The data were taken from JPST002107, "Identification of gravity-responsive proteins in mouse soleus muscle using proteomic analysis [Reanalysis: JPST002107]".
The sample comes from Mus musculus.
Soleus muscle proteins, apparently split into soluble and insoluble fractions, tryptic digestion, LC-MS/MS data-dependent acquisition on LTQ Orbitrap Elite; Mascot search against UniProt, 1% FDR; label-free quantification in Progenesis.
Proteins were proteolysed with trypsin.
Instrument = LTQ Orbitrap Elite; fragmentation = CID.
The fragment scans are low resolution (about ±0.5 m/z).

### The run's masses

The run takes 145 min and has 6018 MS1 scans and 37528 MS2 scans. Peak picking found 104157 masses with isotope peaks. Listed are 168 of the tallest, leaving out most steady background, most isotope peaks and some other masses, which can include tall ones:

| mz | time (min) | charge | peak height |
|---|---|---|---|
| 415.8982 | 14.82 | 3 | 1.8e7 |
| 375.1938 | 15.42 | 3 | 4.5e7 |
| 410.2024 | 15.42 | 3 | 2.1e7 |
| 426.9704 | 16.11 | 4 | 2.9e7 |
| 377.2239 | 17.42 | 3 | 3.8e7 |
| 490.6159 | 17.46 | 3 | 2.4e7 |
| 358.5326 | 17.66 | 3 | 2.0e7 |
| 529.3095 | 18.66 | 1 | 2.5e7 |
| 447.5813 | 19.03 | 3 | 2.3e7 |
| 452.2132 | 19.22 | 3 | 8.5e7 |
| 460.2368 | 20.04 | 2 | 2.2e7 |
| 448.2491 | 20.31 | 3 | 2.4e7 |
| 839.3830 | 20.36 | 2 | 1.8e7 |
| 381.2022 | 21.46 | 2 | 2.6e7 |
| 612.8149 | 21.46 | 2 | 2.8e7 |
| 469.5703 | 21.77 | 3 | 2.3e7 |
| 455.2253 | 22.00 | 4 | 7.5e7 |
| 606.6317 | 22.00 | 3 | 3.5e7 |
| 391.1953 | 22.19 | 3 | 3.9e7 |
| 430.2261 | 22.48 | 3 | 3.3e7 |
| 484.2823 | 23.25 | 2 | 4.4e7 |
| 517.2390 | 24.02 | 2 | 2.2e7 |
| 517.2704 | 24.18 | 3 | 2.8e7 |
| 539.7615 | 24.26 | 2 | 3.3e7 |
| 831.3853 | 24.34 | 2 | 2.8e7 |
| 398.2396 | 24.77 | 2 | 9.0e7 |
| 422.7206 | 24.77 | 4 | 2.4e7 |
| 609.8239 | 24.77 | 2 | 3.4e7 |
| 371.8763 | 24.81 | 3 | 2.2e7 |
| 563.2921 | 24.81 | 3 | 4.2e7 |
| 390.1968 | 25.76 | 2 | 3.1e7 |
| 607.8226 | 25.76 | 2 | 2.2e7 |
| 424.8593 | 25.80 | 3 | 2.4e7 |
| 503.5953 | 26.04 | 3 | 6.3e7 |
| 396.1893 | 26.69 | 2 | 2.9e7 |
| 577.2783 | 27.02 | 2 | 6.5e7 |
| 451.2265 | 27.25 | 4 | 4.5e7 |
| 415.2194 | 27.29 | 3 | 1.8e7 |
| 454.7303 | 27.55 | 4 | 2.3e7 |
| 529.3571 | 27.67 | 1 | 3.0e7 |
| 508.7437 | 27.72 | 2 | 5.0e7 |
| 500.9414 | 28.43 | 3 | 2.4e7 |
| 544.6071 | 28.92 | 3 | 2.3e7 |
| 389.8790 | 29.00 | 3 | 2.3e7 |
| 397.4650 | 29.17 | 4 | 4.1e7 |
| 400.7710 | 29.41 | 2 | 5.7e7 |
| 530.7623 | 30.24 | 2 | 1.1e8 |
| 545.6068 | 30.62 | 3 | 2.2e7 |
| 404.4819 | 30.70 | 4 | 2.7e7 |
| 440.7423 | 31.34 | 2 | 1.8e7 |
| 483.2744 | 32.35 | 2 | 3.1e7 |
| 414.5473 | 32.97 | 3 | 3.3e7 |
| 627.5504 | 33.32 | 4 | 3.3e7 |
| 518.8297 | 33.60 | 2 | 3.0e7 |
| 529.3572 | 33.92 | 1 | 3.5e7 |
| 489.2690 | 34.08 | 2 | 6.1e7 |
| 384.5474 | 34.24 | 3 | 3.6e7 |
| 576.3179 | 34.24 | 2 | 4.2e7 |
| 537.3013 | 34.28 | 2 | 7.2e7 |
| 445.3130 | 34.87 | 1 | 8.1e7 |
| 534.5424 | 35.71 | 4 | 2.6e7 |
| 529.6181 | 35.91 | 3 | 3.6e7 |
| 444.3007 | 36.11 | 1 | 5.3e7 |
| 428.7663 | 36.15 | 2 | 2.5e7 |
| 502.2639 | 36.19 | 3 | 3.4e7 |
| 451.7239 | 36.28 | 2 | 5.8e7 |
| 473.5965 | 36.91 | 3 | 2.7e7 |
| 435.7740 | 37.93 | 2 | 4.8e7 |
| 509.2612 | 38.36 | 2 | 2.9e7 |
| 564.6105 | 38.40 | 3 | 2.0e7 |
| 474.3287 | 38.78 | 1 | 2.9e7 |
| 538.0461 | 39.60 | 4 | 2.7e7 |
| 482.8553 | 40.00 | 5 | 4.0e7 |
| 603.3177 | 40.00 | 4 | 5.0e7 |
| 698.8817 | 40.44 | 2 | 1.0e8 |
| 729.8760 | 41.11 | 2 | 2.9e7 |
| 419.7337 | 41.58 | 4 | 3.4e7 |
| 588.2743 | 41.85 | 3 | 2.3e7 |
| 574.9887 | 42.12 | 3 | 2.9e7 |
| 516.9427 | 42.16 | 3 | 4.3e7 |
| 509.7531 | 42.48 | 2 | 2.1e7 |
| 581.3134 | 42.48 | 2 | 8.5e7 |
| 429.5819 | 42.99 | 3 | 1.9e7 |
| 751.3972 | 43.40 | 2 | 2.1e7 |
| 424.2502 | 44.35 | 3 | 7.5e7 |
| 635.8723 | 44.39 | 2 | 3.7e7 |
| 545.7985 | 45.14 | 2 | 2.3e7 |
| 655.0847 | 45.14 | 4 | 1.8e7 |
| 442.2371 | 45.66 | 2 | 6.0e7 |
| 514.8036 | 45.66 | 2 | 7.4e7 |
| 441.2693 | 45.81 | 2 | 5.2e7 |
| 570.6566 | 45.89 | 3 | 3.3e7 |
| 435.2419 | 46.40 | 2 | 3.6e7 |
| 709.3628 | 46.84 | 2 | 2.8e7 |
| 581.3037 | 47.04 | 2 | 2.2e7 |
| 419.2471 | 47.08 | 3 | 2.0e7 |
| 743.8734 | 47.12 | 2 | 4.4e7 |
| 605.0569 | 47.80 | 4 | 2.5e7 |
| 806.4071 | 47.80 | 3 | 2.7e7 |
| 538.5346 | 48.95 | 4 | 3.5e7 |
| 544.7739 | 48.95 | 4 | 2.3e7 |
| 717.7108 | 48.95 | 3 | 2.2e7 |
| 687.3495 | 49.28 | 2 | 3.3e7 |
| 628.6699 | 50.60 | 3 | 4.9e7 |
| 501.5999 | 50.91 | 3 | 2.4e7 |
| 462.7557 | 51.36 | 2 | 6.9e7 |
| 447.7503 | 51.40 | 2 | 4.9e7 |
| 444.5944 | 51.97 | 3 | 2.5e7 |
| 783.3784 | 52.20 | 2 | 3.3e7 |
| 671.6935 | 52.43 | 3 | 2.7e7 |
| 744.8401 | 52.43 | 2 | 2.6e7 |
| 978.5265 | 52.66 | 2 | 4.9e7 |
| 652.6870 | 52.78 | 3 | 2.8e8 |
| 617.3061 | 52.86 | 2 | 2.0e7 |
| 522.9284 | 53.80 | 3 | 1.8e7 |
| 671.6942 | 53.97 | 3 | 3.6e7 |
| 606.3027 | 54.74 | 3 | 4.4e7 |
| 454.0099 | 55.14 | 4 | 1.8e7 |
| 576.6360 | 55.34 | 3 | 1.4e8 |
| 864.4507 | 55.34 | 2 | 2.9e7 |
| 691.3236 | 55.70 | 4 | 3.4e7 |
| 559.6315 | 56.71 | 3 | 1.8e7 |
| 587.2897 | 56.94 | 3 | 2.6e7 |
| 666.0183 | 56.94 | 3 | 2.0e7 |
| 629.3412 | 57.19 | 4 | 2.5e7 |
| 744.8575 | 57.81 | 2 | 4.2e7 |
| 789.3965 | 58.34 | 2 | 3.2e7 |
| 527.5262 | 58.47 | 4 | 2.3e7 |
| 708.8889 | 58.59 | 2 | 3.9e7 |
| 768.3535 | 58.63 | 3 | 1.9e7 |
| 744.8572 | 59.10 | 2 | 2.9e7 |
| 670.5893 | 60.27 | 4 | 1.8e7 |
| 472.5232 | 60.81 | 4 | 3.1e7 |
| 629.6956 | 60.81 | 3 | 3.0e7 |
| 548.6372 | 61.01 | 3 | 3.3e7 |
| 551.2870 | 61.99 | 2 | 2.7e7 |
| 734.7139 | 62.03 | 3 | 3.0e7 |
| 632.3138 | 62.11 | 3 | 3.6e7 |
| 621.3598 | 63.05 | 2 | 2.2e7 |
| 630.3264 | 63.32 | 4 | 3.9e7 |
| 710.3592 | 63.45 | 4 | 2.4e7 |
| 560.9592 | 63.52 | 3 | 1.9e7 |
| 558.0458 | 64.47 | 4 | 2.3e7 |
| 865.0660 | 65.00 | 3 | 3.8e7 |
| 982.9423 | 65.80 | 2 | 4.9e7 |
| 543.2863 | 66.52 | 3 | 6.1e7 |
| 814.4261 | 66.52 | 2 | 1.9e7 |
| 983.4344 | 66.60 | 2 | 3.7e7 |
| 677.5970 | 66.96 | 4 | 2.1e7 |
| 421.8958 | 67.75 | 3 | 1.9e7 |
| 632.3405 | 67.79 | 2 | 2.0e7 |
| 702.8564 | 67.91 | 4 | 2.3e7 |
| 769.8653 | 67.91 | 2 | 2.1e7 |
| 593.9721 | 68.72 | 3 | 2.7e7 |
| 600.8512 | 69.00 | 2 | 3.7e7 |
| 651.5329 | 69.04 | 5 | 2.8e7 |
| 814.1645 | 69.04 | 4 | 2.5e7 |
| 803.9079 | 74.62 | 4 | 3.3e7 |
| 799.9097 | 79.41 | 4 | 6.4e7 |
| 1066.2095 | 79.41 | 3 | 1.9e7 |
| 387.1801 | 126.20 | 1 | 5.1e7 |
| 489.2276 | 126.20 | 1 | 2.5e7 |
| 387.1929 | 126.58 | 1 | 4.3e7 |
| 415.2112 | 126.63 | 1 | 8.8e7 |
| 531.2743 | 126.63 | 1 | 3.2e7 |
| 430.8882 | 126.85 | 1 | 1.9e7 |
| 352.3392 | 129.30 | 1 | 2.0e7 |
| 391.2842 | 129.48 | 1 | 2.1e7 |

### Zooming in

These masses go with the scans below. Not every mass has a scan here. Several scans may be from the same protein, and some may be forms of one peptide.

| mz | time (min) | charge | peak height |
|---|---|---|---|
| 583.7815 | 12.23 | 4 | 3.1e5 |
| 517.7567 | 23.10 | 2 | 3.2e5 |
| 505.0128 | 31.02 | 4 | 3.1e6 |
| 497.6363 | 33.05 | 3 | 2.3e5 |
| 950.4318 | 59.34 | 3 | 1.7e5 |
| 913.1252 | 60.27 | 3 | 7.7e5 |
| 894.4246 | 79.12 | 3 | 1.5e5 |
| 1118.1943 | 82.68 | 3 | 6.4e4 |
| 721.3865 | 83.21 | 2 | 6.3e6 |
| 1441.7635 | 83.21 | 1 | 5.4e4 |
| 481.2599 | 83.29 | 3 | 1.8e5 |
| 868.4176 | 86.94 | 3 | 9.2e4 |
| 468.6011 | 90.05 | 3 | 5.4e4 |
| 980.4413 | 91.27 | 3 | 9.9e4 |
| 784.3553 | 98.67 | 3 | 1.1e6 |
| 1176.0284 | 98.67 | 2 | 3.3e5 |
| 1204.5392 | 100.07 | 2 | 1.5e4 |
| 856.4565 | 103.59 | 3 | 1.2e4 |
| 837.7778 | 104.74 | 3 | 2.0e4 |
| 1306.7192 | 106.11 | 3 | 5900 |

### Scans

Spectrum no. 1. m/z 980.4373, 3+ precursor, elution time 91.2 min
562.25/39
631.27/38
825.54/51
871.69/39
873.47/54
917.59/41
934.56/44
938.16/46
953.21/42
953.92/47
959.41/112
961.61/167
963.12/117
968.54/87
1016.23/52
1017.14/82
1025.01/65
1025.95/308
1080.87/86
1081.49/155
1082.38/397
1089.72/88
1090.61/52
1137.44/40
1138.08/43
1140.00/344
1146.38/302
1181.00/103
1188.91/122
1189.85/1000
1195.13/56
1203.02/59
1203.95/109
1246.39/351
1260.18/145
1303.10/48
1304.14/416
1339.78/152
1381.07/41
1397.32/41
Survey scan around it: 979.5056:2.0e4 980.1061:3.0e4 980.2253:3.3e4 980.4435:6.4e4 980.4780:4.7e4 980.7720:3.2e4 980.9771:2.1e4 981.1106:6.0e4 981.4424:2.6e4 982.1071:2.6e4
Labelled peaks: 1025.01 y17++; 1081.49 y18++; 1188.91 y20++; 1303.10 y22++; 562.25 b5+; 1017.14 b18++; 631.27 b6-H2O+; 873.47 b8-NH3+
Assignment: M(+15.99)DADLSQLQTEVEEAVQEC(+57.02)RNAEEK with an M+1 precursor - less likely; or M(+15.99)DADLSQ(+0.98)LQTEVEEAVQEC(+57.02)RNAEEK - less likely; or M(+15.99)DADLSQLQTEVEEAVQEC(+57.02)RN(+0.98)AEEK - less likely
Protein: Myosin-7 (Myh7, Q91Z83), if the peptide is right

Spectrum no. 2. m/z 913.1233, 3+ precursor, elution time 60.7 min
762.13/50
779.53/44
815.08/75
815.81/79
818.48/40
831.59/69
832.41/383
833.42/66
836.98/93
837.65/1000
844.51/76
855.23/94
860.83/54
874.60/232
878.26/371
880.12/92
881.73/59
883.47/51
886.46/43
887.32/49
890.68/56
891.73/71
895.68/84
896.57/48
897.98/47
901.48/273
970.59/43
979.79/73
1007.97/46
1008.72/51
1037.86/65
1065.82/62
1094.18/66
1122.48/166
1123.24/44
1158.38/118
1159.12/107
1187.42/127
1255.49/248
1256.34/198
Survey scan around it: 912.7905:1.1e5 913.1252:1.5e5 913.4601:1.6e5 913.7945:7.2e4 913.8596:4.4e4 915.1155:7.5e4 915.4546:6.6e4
Labelled peaks: 779.53 y13++; 1008.72 y17++; 1122.48 y19++; 1187.42 y20++; 1255.49 y21++; 837.65 y21+++; 880.12 y22+++; 818.48 b14++; 855.23 b22+++
Assignment: VQHELDEAEERADIAESQVNK(+58.01)LR - less likely
Protein: Myosin-7 (Myh7, Q91Z83) (or a close relative), if the peptide is right

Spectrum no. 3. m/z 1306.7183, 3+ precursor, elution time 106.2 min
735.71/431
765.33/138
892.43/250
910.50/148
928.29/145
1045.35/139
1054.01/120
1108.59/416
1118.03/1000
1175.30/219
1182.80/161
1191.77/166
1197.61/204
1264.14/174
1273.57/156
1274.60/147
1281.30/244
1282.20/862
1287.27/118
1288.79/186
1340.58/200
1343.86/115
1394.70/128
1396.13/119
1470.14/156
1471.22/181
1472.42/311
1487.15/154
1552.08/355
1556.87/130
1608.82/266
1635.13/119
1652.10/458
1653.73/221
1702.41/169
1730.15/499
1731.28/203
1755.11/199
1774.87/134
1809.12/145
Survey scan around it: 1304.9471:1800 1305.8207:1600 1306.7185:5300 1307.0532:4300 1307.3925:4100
Labelled peaks: 765.33 y6+; 735.71 y12++; 1118.03 y19++; 1281.30 y22++; 1552.08 y27++; 1608.82 y28++; 1652.10 y29++; 1730.15 y31++; 1182.80 y32+++; 1809.12 y33++; 928.29 b10+; 1288.79 b25++; 1755.11 b33++; 910.50 b10-H2O+
Assignment: EGNASGVSLLEALDTILPPTRPTDKPLRLPLQDVYK with an M+1 precursor - about even
Protein: Elongation factor 1-alpha 2 (Eef1a2, P62631), if the peptide is right

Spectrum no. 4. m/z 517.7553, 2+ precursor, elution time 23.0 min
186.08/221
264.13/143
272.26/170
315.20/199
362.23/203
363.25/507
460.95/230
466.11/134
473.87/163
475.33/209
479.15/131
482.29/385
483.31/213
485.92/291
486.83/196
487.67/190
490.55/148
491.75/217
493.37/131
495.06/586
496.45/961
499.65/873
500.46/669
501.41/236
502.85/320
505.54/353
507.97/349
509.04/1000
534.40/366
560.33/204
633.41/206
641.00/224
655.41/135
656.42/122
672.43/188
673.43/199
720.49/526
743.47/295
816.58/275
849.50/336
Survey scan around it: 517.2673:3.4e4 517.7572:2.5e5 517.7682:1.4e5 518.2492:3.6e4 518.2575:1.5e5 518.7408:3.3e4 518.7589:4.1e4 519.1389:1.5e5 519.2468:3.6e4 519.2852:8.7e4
Labelled peaks: 363.25 y3+; 534.40 y4+; 633.41 y5+; 720.49 y6+; 849.50 y7+; 460.95 y8++; 186.08 b2+; 315.20 b3+; 672.43 b6+; 655.41 b6-NH3+; 509.04 precursor-H2O++
Assignment: NAESVK(+43.01)GMR - highly likely
Protein: Myosin-7 (Myh7, Q91Z83) (or a close relative)

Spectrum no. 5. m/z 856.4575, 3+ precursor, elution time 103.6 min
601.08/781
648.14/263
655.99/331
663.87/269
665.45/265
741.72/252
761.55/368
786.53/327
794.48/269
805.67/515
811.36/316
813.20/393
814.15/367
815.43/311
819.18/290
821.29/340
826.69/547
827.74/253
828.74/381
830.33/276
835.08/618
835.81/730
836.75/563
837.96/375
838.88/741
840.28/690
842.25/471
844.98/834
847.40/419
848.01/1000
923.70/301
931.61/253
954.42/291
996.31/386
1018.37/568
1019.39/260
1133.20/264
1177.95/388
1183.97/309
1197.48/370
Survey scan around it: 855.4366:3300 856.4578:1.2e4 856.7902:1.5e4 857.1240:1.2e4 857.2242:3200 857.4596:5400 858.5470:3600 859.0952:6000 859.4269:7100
Labelled peaks: 761.55 y6+; 931.61 y8+; 601.08 y10++; 665.45 y11++; 786.53 y13++; 1177.95 y20++; 819.18 b13++; 1018.37 b17++; 1197.48 b20++
Assignment: (+57.02)-RNNLLQAELEELRAVVEQTER - less likely
Protein: Myosin-7 (Myh7, Q91Z83) (or a close relative), if the peptide is right

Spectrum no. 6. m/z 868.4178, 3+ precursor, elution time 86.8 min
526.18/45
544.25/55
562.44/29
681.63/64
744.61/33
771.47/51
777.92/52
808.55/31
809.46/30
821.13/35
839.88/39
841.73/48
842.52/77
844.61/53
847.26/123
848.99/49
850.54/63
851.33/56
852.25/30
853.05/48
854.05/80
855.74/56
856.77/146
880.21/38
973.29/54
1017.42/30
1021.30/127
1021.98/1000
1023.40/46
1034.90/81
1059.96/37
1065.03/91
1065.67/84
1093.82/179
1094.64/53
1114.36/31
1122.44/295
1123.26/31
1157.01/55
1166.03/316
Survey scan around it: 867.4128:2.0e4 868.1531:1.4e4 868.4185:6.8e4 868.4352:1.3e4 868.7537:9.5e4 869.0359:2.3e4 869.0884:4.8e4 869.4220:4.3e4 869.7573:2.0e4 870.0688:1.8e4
Labelled peaks: 1017.42 y9+; 744.61 y13++; 844.61 y15++; 880.21 y16++; 973.29 y18++; 1021.98 y19++; 1065.03 y20++; 1093.82 y21++; 1122.44 y22++; 1166.03 y23++; 544.25 b7-H2O+
Assignment: SGESGGSPGEASILDELKTDLQGEAR - highly likely
Protein: Smoothelin-like protein 1 (Smtnl1, Q99LM3)

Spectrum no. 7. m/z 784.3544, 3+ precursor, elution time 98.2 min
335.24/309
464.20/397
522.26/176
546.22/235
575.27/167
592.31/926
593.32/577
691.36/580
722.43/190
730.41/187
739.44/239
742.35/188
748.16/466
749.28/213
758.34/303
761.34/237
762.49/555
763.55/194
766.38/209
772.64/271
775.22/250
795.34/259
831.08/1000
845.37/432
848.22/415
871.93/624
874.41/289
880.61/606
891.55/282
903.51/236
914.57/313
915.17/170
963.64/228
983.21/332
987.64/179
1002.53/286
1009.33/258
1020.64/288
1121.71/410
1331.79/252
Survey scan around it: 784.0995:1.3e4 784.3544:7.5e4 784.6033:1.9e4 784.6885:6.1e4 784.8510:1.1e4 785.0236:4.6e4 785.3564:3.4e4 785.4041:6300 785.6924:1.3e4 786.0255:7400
Labelled peaks: 335.24 y2+; 464.20 y3+; 592.31 y4+; 691.36 y5+; 762.49 y6+; 891.55 y7+; 1020.64 y8+; 739.44 y12++; 903.51 y15++; 546.22 b5+; 761.34 b7+; 1002.53 b9+; 1331.79 b12+; 795.34 b14++; 831.08 b15++; 880.61 b16++; 1009.33 b18++; 575.27 y4-NH3+; 874.41 b8+ or y7-NH3+; 763.55 y6+ 13C
Assignment: MDADLSQLQTEVEEAVQEC(+57.02)R - almost certain
Protein: Myosin-7 (Myh7, Q91Z83)

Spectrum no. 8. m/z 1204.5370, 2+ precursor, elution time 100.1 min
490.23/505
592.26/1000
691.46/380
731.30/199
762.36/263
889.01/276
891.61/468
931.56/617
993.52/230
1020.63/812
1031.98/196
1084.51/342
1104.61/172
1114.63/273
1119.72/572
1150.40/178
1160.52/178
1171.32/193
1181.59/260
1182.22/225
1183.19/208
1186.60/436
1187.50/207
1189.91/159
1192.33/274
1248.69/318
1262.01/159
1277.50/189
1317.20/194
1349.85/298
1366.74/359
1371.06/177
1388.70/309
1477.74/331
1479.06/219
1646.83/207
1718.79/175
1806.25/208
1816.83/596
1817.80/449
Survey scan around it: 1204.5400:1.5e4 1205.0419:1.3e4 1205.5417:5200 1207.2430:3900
Relative to scan 7, this peptide measures about 57.02 Da heavier. Recurring here: that scan's y4+, y5+, y6+, y7+ and y8+. Moved by the same mass: scan 7's b12+ to 1388.70.
Labelled peaks: 592.26 y4+; 691.46 y5+; 762.36 y6+; 891.61 y7+; 1020.63 y8+; 1119.72 y9+; 1248.69 y10+; 1349.85 y11+; 1477.74 y12+; 1718.79 y14+; 1806.25 y15+; 490.23 b4+; 931.56 b8+; 1160.52 b10+; 1388.70 b12+; 1646.83 b14+; 1816.83 b16+; 1817.80 b16+ 13C
Assignment: (+57.02)-MDADLSQLQTEVEEAVQEC(+57.02)R - more likely than not
Protein: Myosin-7 (Myh7, Q91Z83), if the peptide is right

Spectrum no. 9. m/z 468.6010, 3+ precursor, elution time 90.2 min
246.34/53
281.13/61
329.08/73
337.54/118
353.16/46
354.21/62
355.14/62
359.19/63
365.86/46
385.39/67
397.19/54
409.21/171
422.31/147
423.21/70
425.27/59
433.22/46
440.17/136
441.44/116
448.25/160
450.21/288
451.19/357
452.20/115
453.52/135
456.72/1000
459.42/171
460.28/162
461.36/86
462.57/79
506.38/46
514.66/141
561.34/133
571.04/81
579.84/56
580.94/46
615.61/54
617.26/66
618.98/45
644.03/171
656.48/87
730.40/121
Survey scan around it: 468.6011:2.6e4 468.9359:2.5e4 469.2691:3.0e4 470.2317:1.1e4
Labelled peaks: 246.34 y2+; 422.31 y7++; 448.25 b3+; 561.34 b4+; 359.19 b5++; 579.84 b9++; 615.61 b10++; 571.04 b9-H2O++
Assignment: (+43.01)-RTFLRQALEAR - more likely than not
Protein: 26S proteasome non-ATPase regulatory subunit 11 (Psmd11, Q8BG32), if the peptide is right

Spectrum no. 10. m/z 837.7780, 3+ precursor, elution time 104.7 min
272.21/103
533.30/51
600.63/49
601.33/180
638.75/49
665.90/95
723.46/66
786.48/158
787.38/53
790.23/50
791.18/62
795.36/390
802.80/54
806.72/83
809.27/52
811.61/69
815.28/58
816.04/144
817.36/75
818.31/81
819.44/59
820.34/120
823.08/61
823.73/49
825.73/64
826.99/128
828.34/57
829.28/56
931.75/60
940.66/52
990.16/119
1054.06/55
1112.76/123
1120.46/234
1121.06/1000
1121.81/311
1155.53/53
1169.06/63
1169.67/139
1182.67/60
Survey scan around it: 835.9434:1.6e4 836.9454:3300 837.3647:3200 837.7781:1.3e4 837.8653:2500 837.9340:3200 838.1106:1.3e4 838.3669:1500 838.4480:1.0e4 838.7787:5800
Labelled peaks: 533.30 y4+; 931.75 y8+; 601.33 y10++; 786.48 y13++; 1121.06 y19++; 272.21 b2+; 811.61 b7+; 940.66 b8+; 1182.67 b10+; 791.18 b13++; 990.16 b17++; 723.46 b6-NH3+
Assignment: RN(+0.98)NLLQAELEELRAVVEQTER - more likely than not; or RNN(+0.98)LLQAELEELRAVVEQTER - less likely
Too few site-determining ions to place the modification firmly.
Protein: Myosin-7 (Myh7, Q91Z83) (or a close relative)

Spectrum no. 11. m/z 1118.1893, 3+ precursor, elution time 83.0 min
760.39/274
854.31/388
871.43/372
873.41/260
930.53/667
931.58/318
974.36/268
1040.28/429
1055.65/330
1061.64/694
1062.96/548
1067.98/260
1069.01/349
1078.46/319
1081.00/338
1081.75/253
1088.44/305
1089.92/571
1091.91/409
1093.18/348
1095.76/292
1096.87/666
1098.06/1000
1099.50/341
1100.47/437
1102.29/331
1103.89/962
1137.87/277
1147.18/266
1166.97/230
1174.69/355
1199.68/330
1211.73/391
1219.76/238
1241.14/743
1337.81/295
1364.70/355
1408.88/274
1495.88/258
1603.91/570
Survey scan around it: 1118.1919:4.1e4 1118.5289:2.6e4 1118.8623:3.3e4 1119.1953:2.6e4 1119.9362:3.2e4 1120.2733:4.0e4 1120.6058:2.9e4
Labelled peaks: 760.39 y7+; 873.41 y8+; 930.53 y9+; 1061.64 y10+; 1174.69 y11+; 1337.81 y12+; 1408.88 y13+; 1495.88 y14+; 871.43 b7+; 1089.92 b19++; 1603.91 b29++; 1137.87 b20-H2O++ or b20-NH3++; 931.58 y9+ 13C
Assignment: QREEQAEPDGTEDADK(+58.01)SAYLMGLNSADLLK - less likely
Protein: Myosin-6 (Myh6, Q02566), if the peptide is right

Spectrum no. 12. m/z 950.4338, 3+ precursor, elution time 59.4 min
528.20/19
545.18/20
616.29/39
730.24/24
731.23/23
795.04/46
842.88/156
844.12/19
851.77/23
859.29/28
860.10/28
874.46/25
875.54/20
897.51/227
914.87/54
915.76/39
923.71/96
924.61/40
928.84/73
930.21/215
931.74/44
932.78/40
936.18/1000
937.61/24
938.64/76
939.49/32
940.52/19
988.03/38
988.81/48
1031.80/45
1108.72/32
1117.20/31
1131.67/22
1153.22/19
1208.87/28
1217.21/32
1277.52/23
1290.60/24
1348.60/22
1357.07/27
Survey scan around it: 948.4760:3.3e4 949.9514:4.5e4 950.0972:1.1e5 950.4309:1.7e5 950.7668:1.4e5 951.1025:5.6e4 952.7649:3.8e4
Labelled peaks: 616.29 y5+; 528.20 b4+; 730.24 b11++; 795.04 b12++; 859.29 b13++
Assignment: HDC(+57.02)DLLREQYEEEMEAK(+57.02)AELQR - less likely; or HDC(+57.02)DLLREQYEEEME(+57.02)AKAELQR - less likely; or HDC(+57.02)DLLREQYEEEM(+57.02)EAKAELQR - less likely
Too few site-determining ions to place the modification firmly.
Protein: Myosin-6 (Myh6, Q02566), if the peptide is right

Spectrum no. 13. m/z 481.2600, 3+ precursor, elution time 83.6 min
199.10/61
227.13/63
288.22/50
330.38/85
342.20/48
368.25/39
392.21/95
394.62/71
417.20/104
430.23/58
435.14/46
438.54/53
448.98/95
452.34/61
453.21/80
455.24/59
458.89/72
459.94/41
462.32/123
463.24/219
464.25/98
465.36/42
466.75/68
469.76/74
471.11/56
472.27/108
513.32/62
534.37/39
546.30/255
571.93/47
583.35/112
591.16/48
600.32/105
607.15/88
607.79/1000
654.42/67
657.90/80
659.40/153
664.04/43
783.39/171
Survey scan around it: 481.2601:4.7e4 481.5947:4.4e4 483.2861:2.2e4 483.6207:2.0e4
Labelled peaks: 288.22 y2+; 417.20 y3+; 546.30 y4+; 659.40 y5+; 330.38 y5++; 430.23 y7++; 607.79 y10++; 342.20 b3+; 455.24 b4+; 583.35 b5+; 654.42 b6+; 783.39 b7+; 392.21 b7++; 448.98 b8++; 513.32 b9++
Assignment: NNLLQAELEELR - almost certain
Protein: Myosin-7 (Myh7, Q91Z83) (or a close relative)

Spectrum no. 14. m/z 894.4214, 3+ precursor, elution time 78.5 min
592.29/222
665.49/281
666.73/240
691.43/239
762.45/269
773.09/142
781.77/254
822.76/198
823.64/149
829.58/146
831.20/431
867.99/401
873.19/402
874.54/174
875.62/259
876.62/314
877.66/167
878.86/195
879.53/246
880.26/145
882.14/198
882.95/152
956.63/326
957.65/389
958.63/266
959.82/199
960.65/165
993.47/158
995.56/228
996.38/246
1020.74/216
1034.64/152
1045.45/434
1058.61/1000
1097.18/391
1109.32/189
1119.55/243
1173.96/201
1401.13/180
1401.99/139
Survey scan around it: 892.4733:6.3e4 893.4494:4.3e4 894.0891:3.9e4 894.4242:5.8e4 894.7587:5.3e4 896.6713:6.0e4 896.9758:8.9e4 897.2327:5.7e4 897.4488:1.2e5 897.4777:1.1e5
Labelled peaks: 592.29 y4+; 691.43 y5+; 762.45 y6+; 1119.55 y9+; 876.62 b7+; 831.20 b14++; 996.38 b17++; 1045.45 b18++; 874.54 y7-NH3+; 773.09 b13-H2O++; 877.66 b7+ 13C
Assignment: KK(+58.01)M(+15.99)DADLSQLQTEVEEAVQEC(+57.02)R - less likely; or K(+58.01)KM(+15.99)DADLSQLQTEVEEAVQEC(+57.02)R - less likely
Too few site-determining ions to place the modification firmly.
Protein: Myosin-7 (Myh7, Q91Z83), if the peptide is right

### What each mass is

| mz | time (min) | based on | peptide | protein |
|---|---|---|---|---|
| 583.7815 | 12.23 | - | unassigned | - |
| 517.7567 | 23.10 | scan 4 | NAESVK(+43.01)GMR | Myh7 (or a close relative) |
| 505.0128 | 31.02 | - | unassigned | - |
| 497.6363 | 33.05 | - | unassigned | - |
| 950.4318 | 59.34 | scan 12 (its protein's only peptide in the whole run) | HDC(+57.02)DLLREQYEEEMEAK(+57.02)AELQR (only a guess) | Myh6, if the peptide is right (rests on one peptide) |
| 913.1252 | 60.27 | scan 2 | VQHELDEAEERADIAESQVNK(+58.01)LR (only a guess) | Myh7 (or a close relative), if the peptide is right |
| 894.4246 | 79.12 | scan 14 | KK(+58.01)M(+15.99)DADLSQLQTEVEEAVQEC(+57.02)R (only a guess) | Myh7, if the peptide is right |
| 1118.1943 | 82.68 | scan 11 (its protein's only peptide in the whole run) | QREEQAEPDGTEDADK(+58.01)SAYLMGLNSADLLK (only a guess) | Myh6, if the peptide is right (rests on one peptide) |
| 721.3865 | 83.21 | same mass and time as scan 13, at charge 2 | NNLLQAELEELR | Myh7 (or a close relative) |
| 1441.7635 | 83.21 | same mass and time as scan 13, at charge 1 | NNLLQAELEELR | Myh7 (or a close relative) |
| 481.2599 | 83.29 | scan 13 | NNLLQAELEELR | Myh7 (or a close relative) |
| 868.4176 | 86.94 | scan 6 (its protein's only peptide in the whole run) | SGESGGSPGEASILDELKTDLQGEAR | Smtnl1 (rests on one peptide) |
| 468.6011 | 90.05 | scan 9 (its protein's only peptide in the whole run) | (+43.01)-RTFLRQALEAR (uncertain) | Psmd11, if the peptide is right (rests on one peptide) |
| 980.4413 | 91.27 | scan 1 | M(+15.99)DADLSQLQTEVEEAVQEC(+57.02)RNAEEK with an M+1 precursor (only a guess) | Myh7, if the peptide is right |
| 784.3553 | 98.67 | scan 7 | MDADLSQLQTEVEEAVQEC(+57.02)R | Myh7 |
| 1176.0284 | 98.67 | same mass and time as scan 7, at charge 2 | MDADLSQLQTEVEEAVQEC(+57.02)R | Myh7 |
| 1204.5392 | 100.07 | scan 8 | (+57.02)-MDADLSQLQTEVEEAVQEC(+57.02)R (uncertain) | Myh7, if the peptide is right |
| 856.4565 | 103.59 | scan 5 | (+57.02)-RNNLLQAELEELRAVVEQTER (only a guess) | Myh7 (or a close relative), if the peptide is right |
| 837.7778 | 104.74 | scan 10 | RN(+0.98)NLLQAELEELRAVVEQTER (site uncertain) | Myh7 (or a close relative) |
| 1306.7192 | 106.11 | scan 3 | EGNASGVSLLEALDTILPPTRPTDKPLRLPLQDVYK with an M+1 precursor (only a guess) | Eef1a2, if the peptide is right |

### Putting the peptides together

- Scans 4, 7, 10 and 13: 4 peptides of Myosin-7 (Myh7, Q91Z83). These scans cover residues 1677-1697, 1730-1749 and 1833-1841 of its 1935 residues. 3 of the peptides could also come from a close relative. Scans 1, 2, 5, 8 and 14 may belong here too.